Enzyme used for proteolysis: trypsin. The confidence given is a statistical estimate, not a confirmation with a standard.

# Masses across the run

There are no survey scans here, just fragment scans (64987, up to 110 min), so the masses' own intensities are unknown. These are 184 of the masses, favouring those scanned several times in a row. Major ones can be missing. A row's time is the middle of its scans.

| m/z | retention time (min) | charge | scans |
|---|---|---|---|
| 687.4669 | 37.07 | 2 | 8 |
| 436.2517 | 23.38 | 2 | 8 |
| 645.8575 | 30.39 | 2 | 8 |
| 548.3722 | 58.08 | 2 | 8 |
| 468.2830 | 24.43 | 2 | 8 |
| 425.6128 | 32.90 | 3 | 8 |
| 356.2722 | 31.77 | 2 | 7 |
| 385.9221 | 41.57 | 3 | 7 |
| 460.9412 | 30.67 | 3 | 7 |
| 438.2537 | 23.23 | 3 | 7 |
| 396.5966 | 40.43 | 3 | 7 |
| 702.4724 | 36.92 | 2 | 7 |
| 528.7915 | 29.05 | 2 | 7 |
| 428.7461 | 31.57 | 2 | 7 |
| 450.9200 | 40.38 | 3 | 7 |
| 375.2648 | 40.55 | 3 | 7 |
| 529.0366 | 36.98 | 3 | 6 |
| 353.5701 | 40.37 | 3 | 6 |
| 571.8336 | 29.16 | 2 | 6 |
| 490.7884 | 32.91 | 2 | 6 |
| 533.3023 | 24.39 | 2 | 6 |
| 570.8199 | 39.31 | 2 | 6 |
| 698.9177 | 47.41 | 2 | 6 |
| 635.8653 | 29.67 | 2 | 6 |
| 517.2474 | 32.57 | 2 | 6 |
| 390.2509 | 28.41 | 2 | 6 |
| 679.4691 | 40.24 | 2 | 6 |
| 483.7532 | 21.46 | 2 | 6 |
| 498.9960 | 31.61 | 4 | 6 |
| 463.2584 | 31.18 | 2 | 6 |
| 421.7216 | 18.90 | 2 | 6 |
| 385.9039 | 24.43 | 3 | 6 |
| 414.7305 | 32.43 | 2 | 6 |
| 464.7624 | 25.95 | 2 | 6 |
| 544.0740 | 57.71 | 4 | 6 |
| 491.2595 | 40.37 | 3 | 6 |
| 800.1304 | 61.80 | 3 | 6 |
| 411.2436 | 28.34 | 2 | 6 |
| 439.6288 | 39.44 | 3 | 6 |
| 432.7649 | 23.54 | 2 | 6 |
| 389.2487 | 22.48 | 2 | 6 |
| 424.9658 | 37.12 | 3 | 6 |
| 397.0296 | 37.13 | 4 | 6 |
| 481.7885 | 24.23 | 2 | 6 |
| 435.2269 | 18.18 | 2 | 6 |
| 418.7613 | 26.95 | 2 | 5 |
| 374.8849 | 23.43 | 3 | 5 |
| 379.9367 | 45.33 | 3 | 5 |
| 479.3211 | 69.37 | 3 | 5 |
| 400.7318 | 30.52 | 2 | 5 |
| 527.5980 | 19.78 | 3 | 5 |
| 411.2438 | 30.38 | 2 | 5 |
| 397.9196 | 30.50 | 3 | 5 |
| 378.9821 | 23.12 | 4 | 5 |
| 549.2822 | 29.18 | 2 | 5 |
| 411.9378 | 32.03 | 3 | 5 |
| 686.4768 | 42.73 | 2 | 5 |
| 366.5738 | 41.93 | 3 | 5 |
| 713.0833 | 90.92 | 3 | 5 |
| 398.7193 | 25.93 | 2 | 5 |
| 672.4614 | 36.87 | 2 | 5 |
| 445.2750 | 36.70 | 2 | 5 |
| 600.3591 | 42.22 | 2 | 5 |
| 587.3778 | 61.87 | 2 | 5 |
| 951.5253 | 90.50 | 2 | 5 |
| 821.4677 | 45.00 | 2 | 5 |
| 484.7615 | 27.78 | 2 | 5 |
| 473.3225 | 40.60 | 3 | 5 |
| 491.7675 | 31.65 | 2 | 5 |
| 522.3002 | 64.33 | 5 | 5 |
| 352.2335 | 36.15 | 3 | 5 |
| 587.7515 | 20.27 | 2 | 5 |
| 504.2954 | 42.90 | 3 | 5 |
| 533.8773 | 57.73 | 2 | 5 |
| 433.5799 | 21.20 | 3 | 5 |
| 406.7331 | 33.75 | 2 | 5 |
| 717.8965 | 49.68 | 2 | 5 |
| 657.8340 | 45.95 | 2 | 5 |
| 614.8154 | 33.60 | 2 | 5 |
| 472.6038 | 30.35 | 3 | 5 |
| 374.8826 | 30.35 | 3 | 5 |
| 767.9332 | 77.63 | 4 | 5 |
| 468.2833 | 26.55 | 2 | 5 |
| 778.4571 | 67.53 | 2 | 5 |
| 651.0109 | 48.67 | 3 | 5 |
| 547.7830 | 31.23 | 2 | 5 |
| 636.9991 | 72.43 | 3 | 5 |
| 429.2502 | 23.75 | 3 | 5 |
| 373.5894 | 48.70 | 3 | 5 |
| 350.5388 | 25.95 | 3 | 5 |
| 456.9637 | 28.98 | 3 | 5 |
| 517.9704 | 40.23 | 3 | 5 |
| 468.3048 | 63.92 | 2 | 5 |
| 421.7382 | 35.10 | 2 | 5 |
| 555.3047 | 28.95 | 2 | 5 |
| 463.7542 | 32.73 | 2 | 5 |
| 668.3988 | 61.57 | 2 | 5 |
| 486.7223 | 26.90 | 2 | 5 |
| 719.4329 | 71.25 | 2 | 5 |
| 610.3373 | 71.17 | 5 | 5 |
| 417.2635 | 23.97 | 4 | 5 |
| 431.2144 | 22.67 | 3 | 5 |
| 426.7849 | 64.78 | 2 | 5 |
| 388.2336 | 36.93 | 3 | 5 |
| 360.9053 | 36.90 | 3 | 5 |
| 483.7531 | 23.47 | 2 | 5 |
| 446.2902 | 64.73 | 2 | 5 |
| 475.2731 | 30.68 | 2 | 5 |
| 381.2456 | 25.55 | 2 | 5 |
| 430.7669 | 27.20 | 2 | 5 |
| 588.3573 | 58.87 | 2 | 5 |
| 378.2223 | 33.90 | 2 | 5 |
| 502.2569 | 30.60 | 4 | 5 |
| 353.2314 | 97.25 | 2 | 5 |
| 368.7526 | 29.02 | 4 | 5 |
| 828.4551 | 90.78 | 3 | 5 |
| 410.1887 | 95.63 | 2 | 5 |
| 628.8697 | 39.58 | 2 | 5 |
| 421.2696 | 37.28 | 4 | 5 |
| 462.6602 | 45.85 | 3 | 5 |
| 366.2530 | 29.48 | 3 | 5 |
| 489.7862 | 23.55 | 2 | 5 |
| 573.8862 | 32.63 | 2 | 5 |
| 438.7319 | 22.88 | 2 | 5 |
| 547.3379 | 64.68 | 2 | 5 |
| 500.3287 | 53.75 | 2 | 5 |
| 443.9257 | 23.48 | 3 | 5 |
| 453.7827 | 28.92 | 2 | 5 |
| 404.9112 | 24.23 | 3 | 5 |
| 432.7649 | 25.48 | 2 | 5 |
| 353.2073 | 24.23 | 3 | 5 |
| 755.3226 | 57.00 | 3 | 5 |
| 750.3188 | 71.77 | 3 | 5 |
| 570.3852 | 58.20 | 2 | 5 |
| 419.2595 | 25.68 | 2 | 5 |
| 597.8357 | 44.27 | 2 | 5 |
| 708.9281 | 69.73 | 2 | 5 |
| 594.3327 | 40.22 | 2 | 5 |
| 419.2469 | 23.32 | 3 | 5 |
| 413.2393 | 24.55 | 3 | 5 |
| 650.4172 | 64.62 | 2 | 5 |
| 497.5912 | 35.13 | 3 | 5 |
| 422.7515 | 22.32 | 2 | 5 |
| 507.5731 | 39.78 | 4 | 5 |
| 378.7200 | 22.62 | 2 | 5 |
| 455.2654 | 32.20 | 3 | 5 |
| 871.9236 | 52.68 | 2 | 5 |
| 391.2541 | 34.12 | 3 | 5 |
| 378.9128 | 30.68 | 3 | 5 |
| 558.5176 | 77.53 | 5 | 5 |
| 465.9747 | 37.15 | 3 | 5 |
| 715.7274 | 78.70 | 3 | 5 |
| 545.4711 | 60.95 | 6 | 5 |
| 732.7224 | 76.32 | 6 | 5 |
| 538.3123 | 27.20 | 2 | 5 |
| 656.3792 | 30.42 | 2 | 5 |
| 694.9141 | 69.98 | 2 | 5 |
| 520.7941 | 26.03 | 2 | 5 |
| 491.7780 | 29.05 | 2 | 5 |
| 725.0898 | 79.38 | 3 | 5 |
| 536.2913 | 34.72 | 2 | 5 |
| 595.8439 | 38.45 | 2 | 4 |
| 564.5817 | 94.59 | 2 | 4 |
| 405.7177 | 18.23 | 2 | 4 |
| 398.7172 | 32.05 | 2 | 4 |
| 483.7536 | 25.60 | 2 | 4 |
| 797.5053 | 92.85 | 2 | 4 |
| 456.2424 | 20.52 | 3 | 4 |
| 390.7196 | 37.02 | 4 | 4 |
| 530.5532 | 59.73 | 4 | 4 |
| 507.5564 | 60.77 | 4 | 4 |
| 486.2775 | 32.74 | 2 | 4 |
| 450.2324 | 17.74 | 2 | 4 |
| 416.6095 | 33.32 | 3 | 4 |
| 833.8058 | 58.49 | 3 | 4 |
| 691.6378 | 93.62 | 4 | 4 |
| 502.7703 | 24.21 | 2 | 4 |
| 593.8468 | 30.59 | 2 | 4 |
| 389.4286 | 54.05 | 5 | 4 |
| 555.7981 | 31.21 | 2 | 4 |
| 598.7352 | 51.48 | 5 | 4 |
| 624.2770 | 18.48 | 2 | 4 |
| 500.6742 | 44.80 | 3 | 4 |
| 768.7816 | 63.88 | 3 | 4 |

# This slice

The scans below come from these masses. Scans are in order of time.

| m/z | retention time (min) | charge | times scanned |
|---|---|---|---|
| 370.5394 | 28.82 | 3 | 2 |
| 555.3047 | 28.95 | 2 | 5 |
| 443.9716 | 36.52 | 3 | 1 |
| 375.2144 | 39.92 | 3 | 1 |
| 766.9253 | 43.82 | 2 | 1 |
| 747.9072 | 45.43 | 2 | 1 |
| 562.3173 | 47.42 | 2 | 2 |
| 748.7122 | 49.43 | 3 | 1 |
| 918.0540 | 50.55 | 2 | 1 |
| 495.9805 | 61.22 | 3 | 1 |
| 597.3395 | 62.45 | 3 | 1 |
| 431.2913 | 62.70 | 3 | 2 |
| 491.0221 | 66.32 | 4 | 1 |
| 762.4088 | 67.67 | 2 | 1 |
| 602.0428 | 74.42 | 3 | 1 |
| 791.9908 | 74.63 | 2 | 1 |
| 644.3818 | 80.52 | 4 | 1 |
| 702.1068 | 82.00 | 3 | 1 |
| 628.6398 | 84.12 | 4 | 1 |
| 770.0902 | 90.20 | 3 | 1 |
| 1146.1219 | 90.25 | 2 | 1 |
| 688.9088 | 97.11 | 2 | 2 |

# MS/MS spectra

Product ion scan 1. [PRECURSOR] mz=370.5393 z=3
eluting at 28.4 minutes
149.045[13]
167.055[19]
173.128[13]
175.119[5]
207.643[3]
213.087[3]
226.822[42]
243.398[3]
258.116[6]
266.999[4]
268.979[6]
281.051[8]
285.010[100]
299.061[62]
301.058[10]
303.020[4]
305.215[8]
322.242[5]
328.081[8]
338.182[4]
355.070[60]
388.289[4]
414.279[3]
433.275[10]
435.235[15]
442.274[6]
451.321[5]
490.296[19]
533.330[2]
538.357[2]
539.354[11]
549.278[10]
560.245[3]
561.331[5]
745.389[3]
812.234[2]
Fragment ions: y1 (175.119), y2 (338.182), y3 (435.235), y4 (549.278), b1 (433.275), b2 (490.296), b3 (561.331), whole tag (305.215)
Ranked matches:
* (+304.21)-QGANPYR [0.90]

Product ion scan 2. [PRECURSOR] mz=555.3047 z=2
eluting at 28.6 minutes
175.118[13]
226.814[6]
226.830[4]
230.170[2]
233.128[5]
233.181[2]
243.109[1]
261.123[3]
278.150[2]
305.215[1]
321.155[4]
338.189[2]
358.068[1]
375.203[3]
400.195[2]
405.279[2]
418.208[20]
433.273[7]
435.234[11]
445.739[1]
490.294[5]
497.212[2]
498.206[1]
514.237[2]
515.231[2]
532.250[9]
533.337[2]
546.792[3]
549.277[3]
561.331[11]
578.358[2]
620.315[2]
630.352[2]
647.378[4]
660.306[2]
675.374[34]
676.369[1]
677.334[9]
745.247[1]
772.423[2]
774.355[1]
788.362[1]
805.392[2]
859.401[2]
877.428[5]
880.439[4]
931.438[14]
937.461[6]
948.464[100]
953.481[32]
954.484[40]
Same neutral mass as scan 1, in a different charge state and at about the same time. Recurring here: that scan's b1, b2, b3, y1, y3 and y4.
Fragment ions: y1 (175.118), y3 (435.234), y4 (549.277), y5 (620.315), y6 (677.334), b1 (433.273), b2 (490.294), b3 (561.331), b4 (675.374), b5 (772.423), y2-NH3 (321.155), y3-NH3 (418.208), y4-NH3 (532.250), y6-NH3 (660.306), a1 (405.279), a3 (533.337), a4 (647.378), precursor-NH3++ (546.792), int(GAN) (243.109), whole tag (305.215)
Ranked matches:
* (+304.21)-QGANPYR [0.99]

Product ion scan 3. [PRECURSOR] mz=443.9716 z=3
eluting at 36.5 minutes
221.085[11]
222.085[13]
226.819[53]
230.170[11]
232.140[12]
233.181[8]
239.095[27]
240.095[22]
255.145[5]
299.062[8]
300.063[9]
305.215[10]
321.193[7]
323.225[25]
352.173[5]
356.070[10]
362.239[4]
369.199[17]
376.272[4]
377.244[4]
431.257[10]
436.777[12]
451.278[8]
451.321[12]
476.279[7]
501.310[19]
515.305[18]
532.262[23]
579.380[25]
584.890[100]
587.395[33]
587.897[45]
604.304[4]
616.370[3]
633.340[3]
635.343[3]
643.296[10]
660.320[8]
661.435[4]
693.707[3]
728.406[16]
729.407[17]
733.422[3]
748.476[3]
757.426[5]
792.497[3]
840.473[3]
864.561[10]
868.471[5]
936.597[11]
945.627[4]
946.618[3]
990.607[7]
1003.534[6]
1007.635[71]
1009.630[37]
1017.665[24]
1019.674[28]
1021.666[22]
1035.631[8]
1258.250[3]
Fragment ions: none
Ranked matches: none found

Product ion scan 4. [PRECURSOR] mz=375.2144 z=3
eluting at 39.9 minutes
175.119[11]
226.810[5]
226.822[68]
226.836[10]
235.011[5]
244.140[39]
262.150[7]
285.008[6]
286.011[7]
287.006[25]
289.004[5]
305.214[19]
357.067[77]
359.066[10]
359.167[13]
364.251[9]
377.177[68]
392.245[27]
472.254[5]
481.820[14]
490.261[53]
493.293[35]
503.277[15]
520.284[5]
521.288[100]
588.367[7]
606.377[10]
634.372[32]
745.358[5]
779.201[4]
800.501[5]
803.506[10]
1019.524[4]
Fragment ions: y1 (175.119), y2 (262.150), y3 (377.177), y4 (490.261), b1 (392.245), b2 (521.288), b3 (634.372), y2-H2O (244.140), y3-H2O (359.167), y4-H2O (472.254), b2-H2O (503.277), a1 (364.251), a2 (493.293), a3 (606.377), whole tag (305.214)
Ranked matches:
* (+304.21)-SELLDSR [0.99]

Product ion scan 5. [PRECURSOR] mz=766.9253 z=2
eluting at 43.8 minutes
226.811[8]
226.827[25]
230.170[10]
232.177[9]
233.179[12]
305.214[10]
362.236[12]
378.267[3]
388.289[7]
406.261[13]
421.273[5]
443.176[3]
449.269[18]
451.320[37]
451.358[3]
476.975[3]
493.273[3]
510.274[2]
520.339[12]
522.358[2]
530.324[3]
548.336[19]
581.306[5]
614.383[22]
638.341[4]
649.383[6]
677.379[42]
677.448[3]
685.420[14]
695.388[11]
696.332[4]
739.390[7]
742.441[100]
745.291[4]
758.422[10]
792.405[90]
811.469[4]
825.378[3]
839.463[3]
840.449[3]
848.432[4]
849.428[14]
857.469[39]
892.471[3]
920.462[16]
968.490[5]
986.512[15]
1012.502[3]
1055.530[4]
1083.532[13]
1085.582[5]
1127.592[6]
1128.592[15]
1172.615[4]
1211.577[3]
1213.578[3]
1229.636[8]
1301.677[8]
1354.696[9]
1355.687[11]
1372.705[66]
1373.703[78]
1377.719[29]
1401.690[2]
Fragment ions: y1 (451.320), y2 (614.383), y3 (685.420), y4 (742.441), y6++ (493.273), b1 (362.236), b2 (449.269), b3 (548.336), b4 (677.379), y5-NH3 (839.463), b3-H2O (530.324), a2 (421.273), a3 (520.339), a4 (649.383), precursor-NH3++ (758.422), whole tag (305.214)
Ranked matches:
* (+304.21)-GSVENGAYK(+304.21) [0.90]

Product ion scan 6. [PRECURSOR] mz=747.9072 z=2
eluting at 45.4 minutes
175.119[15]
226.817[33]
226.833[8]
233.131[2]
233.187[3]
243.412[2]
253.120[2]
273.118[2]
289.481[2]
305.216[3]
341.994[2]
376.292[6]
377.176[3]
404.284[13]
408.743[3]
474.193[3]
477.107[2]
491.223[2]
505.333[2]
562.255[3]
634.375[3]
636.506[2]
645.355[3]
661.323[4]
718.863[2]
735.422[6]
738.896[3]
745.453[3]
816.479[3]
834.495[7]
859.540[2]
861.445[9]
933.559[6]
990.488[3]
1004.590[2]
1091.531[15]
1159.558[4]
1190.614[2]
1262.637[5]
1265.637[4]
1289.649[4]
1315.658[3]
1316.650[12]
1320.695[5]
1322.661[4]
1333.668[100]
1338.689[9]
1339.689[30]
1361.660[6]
Fragment ions: y1 (175.119), y3 (377.176), y4 (491.223), y5 (562.255), y6 (661.323), y8 (861.445), y9 (990.488), y10 (1091.531), b1 (404.284), b2 (505.333), b3 (634.375), b4 (735.422), b5 (834.495), b6 (933.559), b7 (1004.590), b10 (1320.695), y2-NH3 (273.118), y4-NH3 (474.193), b5-H2O (816.479), a1 (376.292), precursor-H2O++ (738.896), whole tag (305.216)
Ranked matches:
* (+304.21)-VTETVVANSDR [0.99]

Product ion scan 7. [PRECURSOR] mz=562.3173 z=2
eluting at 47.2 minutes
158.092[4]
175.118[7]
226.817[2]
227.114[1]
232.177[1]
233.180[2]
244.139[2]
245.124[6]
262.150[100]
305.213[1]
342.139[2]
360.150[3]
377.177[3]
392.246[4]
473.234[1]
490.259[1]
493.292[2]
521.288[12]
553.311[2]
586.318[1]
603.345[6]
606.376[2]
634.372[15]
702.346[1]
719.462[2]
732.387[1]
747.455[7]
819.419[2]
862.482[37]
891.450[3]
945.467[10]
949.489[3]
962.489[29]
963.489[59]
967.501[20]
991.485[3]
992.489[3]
The same neutral mass as scan 4, at another charge, but 7 min later. The peaks in common include that scan's b1, b2, b3, y1, y2, y3 and y4.
Fragment ions: y1 (175.118), y2 (262.150), y3 (377.177), y4 (490.259), y5 (603.345), y6 (732.387), b1 (392.246), b2 (521.288), b3 (634.372), b4 (747.455), b5 (862.482), y1-NH3 (158.092), y2-H2O (244.139), y2-NH3 (245.124), y3-NH3 (360.150), y4-NH3 (473.234), y5-NH3 (586.318), a2 (493.292), a3 (606.376), a4 (719.462), precursor-H2O++ (553.311), whole tag (305.213)
Ranked matches:
* (+304.21)-SELLDSR [0.99]

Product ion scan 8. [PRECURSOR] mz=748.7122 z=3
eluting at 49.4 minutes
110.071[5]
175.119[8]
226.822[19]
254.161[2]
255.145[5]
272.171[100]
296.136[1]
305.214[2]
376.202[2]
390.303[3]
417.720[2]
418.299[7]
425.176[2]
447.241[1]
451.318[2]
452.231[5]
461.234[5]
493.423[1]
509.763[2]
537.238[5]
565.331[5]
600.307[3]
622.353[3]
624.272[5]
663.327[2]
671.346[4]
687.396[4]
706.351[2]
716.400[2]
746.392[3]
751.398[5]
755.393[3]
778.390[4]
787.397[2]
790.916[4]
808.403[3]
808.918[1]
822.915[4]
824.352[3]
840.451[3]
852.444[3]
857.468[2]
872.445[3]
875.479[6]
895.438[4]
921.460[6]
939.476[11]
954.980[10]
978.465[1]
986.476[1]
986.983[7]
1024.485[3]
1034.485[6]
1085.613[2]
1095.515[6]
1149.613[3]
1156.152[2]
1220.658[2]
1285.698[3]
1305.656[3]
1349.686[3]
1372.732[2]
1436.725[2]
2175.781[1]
Fragment ions: y1 (175.119), y2 (272.171), y5 (600.307), y6 (671.346), y7 (808.403), y8 (895.438), y9 (1024.485), y10 (1095.515), y12 (1305.656), b1 (418.299), b2 (565.331), b3 (622.353), b4 (751.398), b5 (852.444), b6 (939.476), b8 (1149.613), b9 (1220.658), b10 (1349.686), b11 (1436.725), b12++ (787.397), b13++ (822.915), b14++ (872.445), b16++ (986.983), y2-H2O (254.161), y2-NH3 (255.145), b4-CH4SO (687.396), b6-CH4SO (875.479), b6-H2O (921.460), b8-CH4SO (1085.613), b10-CH4SO (1285.698), b11-CH4SO (1372.732), b12-H2O++ (778.390), b16-NH3++ (978.465), a1 (390.303), int(SHA) (296.136), int(AESH) (425.176), immonium H (110.071), whole tag (305.214)
Ranked matches:
* (+304.21)-LM(+15.99)GETSPIAESHAVNDPR [0.99]

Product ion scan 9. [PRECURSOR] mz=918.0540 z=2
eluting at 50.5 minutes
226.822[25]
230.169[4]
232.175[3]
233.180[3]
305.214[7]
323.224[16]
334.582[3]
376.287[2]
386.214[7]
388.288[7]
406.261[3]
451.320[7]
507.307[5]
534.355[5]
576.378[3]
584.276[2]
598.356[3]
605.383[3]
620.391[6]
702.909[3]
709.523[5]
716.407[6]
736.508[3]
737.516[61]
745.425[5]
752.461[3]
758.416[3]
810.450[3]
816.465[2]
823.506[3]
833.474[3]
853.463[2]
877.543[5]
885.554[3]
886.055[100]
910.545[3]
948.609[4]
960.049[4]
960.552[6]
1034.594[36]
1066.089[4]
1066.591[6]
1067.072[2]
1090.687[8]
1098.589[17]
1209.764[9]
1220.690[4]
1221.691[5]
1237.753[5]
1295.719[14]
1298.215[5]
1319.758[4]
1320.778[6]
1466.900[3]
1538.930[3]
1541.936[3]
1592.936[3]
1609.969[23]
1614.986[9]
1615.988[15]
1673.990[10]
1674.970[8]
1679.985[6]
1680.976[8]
Fragment ions: y1 (451.320), y2 (598.356), y3 (745.425), y4 (816.465), y7 (1098.589), b1 (737.516), b3 (948.609), b5 (1090.687), b6 (1237.753), y2-CH4SO (534.355), y4-CH4SO (752.461), y7-CH4SO (1034.594), a1 (709.523), a6 (1209.764), precursor-CH4SO++ (886.055), whole tag (305.214)
Ranked matches:
* (+304.21)-K(+304.21)PNAAFM(+15.99)K(+304.21) [0.99]

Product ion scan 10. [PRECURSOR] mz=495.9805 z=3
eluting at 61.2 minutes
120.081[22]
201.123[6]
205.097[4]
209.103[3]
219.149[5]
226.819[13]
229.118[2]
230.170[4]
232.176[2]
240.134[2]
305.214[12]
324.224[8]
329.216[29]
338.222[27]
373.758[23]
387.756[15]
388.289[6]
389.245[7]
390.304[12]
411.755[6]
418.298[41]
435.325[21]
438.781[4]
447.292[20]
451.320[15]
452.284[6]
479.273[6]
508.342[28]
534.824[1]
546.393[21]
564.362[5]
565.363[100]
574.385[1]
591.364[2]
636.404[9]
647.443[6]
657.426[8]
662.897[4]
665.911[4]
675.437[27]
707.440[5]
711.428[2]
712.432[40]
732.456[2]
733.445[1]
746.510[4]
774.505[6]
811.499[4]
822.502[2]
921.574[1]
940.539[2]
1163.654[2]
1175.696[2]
Fragment ions: y1 (451.320), y2 (508.342), y3 (565.363), y4 (712.432), y5 (811.499), y6 (940.539), b2 (546.393), b3 (675.437), b3++ (338.222), b4 (774.505), b4++ (387.756), b5 (921.574), b3-H2O (657.426), b3-H2O++ (329.216), b5-H2O++ (452.284), a3 (647.443), a4 (746.510), int(EV-CO) (201.123), int(FG) (205.097), int(EV) (229.118), immonium F (120.081), whole tag (305.214)
Ranked matches:
* LK(+304.21)EVFGGK(+304.21) [0.99]

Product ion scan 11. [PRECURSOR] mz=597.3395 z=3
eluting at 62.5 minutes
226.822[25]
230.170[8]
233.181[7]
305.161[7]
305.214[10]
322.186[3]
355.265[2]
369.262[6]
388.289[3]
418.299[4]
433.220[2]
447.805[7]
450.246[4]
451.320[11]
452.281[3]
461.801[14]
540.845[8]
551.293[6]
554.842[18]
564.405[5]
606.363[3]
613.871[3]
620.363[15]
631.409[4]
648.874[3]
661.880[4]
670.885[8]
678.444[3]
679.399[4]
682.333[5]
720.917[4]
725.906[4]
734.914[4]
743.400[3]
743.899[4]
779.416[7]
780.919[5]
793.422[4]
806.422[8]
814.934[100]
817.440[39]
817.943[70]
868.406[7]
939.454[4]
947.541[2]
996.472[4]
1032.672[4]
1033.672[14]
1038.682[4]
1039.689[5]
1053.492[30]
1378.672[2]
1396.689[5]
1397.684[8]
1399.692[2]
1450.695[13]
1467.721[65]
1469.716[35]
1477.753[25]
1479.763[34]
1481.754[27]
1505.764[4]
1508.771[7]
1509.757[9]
Fragment ions: y2 (322.186), y3 (450.246), y4 (551.293), y5 (682.333), y6 (868.406), y7 (939.454), y8 (996.472), y9 (1053.492), b1++ (369.262), b4++ (461.801), b5++ (554.842), b6++ (620.363), b7++ (670.885), b8++ (734.914), y2-NH3 (305.161), y3-NH3 (433.220), b7-H2O++ (661.880), b8-H2O++ (725.906), whole tag (305.214)
Ranked matches:
* (+304.21)-K(+304.21)GGAWMTQFR [0.99]

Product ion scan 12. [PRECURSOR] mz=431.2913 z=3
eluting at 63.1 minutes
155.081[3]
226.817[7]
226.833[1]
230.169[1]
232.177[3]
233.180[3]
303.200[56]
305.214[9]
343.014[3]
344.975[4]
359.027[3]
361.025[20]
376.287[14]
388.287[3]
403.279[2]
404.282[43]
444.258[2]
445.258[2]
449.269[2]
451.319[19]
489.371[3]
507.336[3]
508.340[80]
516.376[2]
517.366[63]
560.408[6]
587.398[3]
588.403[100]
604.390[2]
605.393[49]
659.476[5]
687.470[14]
Fragment ions: y1 (451.319), y2 (508.340), y3 (605.393), y3++ (303.200), b1 (404.282), b2 (517.366), b3 (588.403), b4 (687.470), a1 (376.287), a2 (489.371), a3 (560.408), a4 (659.476), int(PG) (155.081), whole tag (305.214)
Ranked matches:
* (+304.21)-VIAVPGK(+304.21) [0.98]

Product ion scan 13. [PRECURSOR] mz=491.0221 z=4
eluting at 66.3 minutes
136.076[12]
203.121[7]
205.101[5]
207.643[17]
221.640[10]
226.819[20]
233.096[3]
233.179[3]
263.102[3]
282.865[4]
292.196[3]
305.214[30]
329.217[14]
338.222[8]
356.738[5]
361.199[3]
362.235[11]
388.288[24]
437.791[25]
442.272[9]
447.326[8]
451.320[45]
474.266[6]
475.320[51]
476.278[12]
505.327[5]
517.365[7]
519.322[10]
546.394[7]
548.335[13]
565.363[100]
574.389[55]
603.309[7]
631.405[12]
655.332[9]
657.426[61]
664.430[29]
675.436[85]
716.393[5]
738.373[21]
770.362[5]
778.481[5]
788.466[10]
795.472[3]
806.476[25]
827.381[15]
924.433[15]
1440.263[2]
Fragment ions: y2 (361.199), y4 (655.332), y5 (770.362), y6 (827.381), y7 (924.433), b1 (442.272), b1++ (221.640), b2++ (437.791), b2+++ (292.196), b3++ (519.322), immonium Y (136.076), whole tag (305.214)
Ranked matches:
* (+304.21)-HK(+304.21)YPGDFFWR [0.90]
Further peaks fit a co-eluting peptide: (+304.21)-GLVTMVNK(+304.21)/3 at m/z 490.64, with y1 (451.320), b2 (475.320), y2 (565.363), b3 (574.389), y3 (664.430), b4 (675.436), y4 (795.472), b5 (806.476)

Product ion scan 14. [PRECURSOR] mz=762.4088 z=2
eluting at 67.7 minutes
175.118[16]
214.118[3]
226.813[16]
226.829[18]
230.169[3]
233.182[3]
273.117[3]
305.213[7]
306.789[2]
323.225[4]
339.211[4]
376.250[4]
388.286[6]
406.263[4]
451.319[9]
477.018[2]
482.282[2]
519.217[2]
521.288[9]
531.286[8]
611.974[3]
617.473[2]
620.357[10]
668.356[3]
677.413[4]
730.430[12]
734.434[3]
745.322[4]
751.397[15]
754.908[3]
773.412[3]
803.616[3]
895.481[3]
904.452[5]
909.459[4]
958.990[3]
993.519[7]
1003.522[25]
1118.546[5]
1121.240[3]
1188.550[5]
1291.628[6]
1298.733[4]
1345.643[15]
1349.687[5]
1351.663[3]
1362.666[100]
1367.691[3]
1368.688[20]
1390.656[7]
Fragment ions: y1 (175.118), y4 (531.286), y6 (773.412), y7 (904.452), y8 (1003.522), y9 (1118.546), b1 (406.263), b2 (521.288), b3 (620.357), b4 (751.397), b6 (993.519), b9 (1349.687), y2-NH3 (273.117), whole tag (305.213)
Ranked matches:
* (+304.21)-TDVMLEQLDR [0.99]

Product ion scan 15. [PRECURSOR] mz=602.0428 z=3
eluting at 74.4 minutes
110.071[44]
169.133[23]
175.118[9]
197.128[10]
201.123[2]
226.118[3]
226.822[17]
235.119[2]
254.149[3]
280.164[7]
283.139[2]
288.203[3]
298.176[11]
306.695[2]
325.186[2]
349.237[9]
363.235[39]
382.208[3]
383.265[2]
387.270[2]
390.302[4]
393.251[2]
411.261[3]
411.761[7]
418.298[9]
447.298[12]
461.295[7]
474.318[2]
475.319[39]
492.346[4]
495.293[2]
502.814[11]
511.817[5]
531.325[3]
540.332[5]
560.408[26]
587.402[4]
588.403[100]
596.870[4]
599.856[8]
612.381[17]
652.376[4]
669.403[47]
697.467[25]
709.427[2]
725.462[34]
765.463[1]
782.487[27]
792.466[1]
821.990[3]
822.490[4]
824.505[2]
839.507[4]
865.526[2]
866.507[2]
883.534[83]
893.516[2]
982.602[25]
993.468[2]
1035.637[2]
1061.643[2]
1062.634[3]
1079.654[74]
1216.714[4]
Fragment ions: y1 (175.118), y2 (288.203), y3 (387.270), y5 (612.381), y5++ (306.695), y6 (669.403), y7 (782.487), y8 (883.534), y9 (982.602), y10 (1079.654), y10++ (540.332), y11 (1216.714), b1 (418.298), b2 (475.319), b3 (588.403), b4 (725.462), b4++ (363.235), b5++ (411.761), b6++ (461.295), b7++ (511.817), b9++ (596.870), b11++ (709.427), y6-NH3 (652.376), y7-NH3 (765.463), y8-H2O (865.526), y8-NH3 (866.507), y10-H2O (1061.643), y10-NH3 (1062.634), y10-H2O++ (531.325), y11-H2O++ (599.856), b7-H2O++ (502.814), a1 (390.302), a3 (560.408), a4 (697.467), int(PV-CO) (169.133), int(PV) (197.128), int(VT) (201.123), int(PQ) (226.118), int(HP) (235.119), int(PVT-H2O) (280.164), int(GPQ) (283.139), int(PVT) (298.176), int(PQV) (325.186), int(GPQV) (382.208), int(PVTL) (411.261), immonium H (110.071)
Ranked matches:
* (+304.21)-LGLHPVTLGPQVLR [0.99]

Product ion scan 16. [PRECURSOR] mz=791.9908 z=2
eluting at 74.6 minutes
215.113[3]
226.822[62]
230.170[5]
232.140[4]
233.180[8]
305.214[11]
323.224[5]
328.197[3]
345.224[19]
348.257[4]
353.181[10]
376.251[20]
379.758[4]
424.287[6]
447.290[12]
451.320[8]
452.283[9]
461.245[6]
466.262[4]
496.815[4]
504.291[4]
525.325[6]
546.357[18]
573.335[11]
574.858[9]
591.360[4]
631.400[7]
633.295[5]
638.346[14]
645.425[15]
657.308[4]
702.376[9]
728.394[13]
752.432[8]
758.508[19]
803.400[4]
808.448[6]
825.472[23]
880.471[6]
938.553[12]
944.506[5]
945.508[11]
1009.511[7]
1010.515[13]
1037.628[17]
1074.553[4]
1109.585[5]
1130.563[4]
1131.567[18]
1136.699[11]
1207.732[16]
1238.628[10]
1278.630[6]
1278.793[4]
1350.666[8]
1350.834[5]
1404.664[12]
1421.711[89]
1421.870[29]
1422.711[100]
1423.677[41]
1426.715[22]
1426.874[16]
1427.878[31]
Fragment ions: y5 (591.360), y7 (825.472), y8 (938.553), y9 (1037.628), y10 (1136.699), y11 (1207.732), b1 (376.251), b2 (447.290), b3 (546.357), b4 (645.425), b5 (758.508), b7++ (496.815), b8++ (525.325), b9++ (574.858), b10++ (631.400), y7-NH3 (808.448), a1 (348.257), int(PHGVL) (504.291), whole tag (305.214)
Ranked matches:
* (+304.21)-AAVVLPHGVLFR [0.99]
Further peaks fit a co-eluting peptide: (+304.21)-FGEIEEVELGR/2 at m/z 791.43, with y2 (232.140), y3 (345.224), y5 (573.335), b3 (638.346), y6 (702.376), b5 (880.471), y8 (944.506), b6 (1009.511), y10 (1130.563)

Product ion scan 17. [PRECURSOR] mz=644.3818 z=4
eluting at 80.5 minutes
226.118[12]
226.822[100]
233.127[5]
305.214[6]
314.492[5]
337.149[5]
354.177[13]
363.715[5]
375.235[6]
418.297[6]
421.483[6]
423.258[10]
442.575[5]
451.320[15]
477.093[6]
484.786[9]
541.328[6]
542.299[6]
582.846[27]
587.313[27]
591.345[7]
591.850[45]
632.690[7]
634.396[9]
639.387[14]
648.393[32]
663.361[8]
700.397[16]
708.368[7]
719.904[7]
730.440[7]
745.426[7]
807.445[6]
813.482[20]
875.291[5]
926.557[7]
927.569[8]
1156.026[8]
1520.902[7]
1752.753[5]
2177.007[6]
Fragment ions: none
Ranked matches: none found

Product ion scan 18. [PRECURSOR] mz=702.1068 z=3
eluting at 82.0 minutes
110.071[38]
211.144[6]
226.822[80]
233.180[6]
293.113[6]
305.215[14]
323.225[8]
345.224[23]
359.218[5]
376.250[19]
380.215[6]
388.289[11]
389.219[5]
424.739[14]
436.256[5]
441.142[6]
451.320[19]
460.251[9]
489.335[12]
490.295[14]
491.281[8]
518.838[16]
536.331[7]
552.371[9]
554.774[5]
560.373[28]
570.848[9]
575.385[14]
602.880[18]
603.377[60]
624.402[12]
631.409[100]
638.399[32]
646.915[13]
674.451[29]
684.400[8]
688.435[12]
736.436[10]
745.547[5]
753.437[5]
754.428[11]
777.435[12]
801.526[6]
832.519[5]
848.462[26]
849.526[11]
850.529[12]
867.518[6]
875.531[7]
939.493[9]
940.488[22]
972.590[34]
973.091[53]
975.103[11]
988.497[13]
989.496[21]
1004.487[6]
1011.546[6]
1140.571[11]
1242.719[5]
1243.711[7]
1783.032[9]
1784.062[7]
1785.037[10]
Fragment ions: none
Ranked matches: not identified

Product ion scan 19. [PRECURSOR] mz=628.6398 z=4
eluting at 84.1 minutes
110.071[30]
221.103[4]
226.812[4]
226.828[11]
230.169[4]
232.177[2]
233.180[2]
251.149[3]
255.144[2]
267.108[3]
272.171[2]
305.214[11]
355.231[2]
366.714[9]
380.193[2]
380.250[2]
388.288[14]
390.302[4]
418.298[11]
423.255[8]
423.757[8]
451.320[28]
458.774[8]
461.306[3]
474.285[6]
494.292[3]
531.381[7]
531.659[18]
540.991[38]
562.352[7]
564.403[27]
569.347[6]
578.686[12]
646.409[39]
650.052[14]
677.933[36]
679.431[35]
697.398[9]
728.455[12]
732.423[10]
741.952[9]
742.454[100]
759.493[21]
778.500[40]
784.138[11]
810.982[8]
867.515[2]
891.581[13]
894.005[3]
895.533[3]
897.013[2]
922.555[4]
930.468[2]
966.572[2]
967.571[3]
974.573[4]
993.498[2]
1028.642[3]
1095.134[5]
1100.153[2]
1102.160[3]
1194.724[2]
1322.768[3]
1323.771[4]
Fragment ions: y1 (451.320), y2 (564.403), y3 (679.431), y4 (778.500), y5 (891.581), y6 (1028.642), b1 (418.298), b2 (531.381), b3 (646.409), b4 (759.493), b5 (922.555), b6++ (677.933), b7++ (742.454), b8++ (810.982), b8+++ (540.991), b9+++ (578.686), b11++ (974.573), b11+++ (650.052), a1 (390.302), int(HL) (251.149), int(EH) (267.108), int(EHL) (380.193), int(K(+304.21)E) (562.352), immonium H (110.071), whole tag (305.214)
Ranked matches:
* (+304.21)-LIDLYK(+304.21)EHLVDLK(+304.21) [0.99]

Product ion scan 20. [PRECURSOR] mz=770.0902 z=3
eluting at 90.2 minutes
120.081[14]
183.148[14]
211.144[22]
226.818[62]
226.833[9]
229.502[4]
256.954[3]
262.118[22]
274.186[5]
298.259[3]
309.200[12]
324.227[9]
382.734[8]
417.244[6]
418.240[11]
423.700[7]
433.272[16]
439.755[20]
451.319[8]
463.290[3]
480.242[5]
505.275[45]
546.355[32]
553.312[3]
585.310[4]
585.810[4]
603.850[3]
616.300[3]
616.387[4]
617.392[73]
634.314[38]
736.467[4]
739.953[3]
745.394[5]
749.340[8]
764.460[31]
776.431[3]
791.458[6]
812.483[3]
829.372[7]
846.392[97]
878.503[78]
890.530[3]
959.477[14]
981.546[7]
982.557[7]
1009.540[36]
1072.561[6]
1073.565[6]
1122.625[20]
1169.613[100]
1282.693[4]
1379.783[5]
Fragment ions: y2 (274.186), y4 (418.240), y6 (634.314), y7 (749.340), y8 (846.392), y8++ (423.700), y9 (959.477), y9++ (480.242), y10 (1072.561), y11 (1169.613), y11++ (585.310), y12 (1282.693), b1 (433.272), b2 (546.355), b3 (617.392), b4 (764.460), b5 (878.503), y6-H2O (616.300), y8-NH3 (829.372), a4 (736.467), int(LP-CO) (183.148), int(LP) (211.144), int(FN) (262.118), int(LPL) (324.227), immonium F (120.081), y11++ 13C (585.810), y10 13C (1073.565)
Ranked matches:
* (+304.21)-QLAFNM(+15.99)LPLLPDSEGSVR selected as M+1 [0.55]
* (+304.21)-QLAFNMLP(+15.99)LLPDSEGSVR selected as M+1 [0.30]
The fragments leave the site open.

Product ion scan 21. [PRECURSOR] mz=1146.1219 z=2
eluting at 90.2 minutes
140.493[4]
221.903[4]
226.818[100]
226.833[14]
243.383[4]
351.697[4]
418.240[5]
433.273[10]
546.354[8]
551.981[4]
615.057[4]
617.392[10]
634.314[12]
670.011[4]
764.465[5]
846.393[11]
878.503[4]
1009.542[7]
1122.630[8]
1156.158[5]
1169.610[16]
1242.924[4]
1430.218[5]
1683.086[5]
Fragment ions: y4 (418.240), y6 (634.314), y8 (846.393), y11 (1169.610), b1 (433.273), b2 (546.354), b3 (617.392), b4 (764.465), b5 (878.503), b6 (1009.542), b7 (1122.630)
Ranked matches:
* (+304.21)-QLAFNMLPLLPDSEGSVR [0.99]

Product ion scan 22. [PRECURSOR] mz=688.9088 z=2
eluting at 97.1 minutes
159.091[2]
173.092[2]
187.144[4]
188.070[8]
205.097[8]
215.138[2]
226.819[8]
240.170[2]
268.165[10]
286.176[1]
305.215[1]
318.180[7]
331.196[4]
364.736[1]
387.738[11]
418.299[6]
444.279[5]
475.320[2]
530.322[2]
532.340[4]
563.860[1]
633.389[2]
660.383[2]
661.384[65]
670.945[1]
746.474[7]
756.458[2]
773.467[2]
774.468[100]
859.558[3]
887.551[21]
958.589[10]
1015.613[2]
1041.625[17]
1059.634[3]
Fragment ions: y1 (205.097), y2 (318.180), b1 (418.299), b2 (475.320), b3 (532.340), b4 (661.384), b5 (774.468), b6 (887.551), b7 (958.589), b8 (1059.634), b5-H2O (756.458), b8-H2O (1041.625), a4 (633.389), a5 (746.474), a6 (859.558), int(AT) (173.092), int(TL-CO) (187.144), int(TL) (215.138), int(LAT-H2O) (268.165), int(LAT) (286.176), immonium W (159.091), whole tag (305.215)
Ranked matches:
* (+304.21)-LGGELLATLW [0.95]

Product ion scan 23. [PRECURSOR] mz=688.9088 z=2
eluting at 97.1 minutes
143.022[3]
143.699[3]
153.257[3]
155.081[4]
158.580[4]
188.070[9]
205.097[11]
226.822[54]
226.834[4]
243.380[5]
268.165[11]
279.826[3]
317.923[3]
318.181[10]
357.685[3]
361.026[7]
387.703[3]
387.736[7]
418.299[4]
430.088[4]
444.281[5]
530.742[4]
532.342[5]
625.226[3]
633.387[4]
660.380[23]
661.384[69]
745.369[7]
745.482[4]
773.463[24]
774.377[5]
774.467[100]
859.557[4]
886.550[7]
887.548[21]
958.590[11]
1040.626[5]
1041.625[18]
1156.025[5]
Same precursor as scan 22 and at about the same time. Recurring here: that scan's b1, b3, b4, b5, b6, b7, y1 and y2.
Fragment ions: y1 (205.097), y2 (318.181), b1 (418.299), b3 (532.342), b4 (661.384), b5 (774.467), b6 (887.548), b7 (958.590), b8-H2O (1041.625), a4 (633.387), a6 (859.557)
Ranked matches:
* (+304.21)-LGGELLATLW [0.95]

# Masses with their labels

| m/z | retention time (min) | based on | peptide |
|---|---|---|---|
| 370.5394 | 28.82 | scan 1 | (+304.21)-QGANPYR |
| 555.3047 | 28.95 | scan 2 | (+304.21)-QGANPYR |
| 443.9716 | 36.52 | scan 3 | no label |
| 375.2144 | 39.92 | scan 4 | (+304.21)-SELLDSR |
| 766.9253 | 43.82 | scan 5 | (+304.21)-GSVENGAYK(+304.21) |
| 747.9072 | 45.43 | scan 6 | (+304.21)-VTETVVANSDR |
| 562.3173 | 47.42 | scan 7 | (+304.21)-SELLDSR |
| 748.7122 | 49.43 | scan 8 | (+304.21)-LM(+15.99)GETSPIAESHAVNDPR |
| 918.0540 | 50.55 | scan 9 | (+304.21)-K(+304.21)PNAAFM(+15.99)K(+304.21) |
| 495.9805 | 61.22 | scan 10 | LK(+304.21)EVFGGK(+304.21) |
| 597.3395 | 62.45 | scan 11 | (+304.21)-K(+304.21)GGAWMTQFR |
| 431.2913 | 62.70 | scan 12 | (+304.21)-VIAVPGK(+304.21) |
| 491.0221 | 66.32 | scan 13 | (+304.21)-HK(+304.21)YPGDFFWR |
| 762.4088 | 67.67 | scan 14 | (+304.21)-TDVMLEQLDR |
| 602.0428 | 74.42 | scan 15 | (+304.21)-LGLHPVTLGPQVLR |
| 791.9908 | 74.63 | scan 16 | (+304.21)-AAVVLPHGVLFR |
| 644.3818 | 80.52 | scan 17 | no label |
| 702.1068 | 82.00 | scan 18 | no label |
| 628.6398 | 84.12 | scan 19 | (+304.21)-LIDLYK(+304.21)EHLVDLK(+304.21) |
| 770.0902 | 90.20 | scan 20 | (+304.21)-QLAFNM(+15.99)LPLLPDSEGSVR selected as M+1 (site uncertain) |
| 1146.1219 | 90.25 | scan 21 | (+304.21)-QLAFNMLPLLPDSEGSVR |
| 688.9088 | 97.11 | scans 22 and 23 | (+304.21)-LGGELLATLW |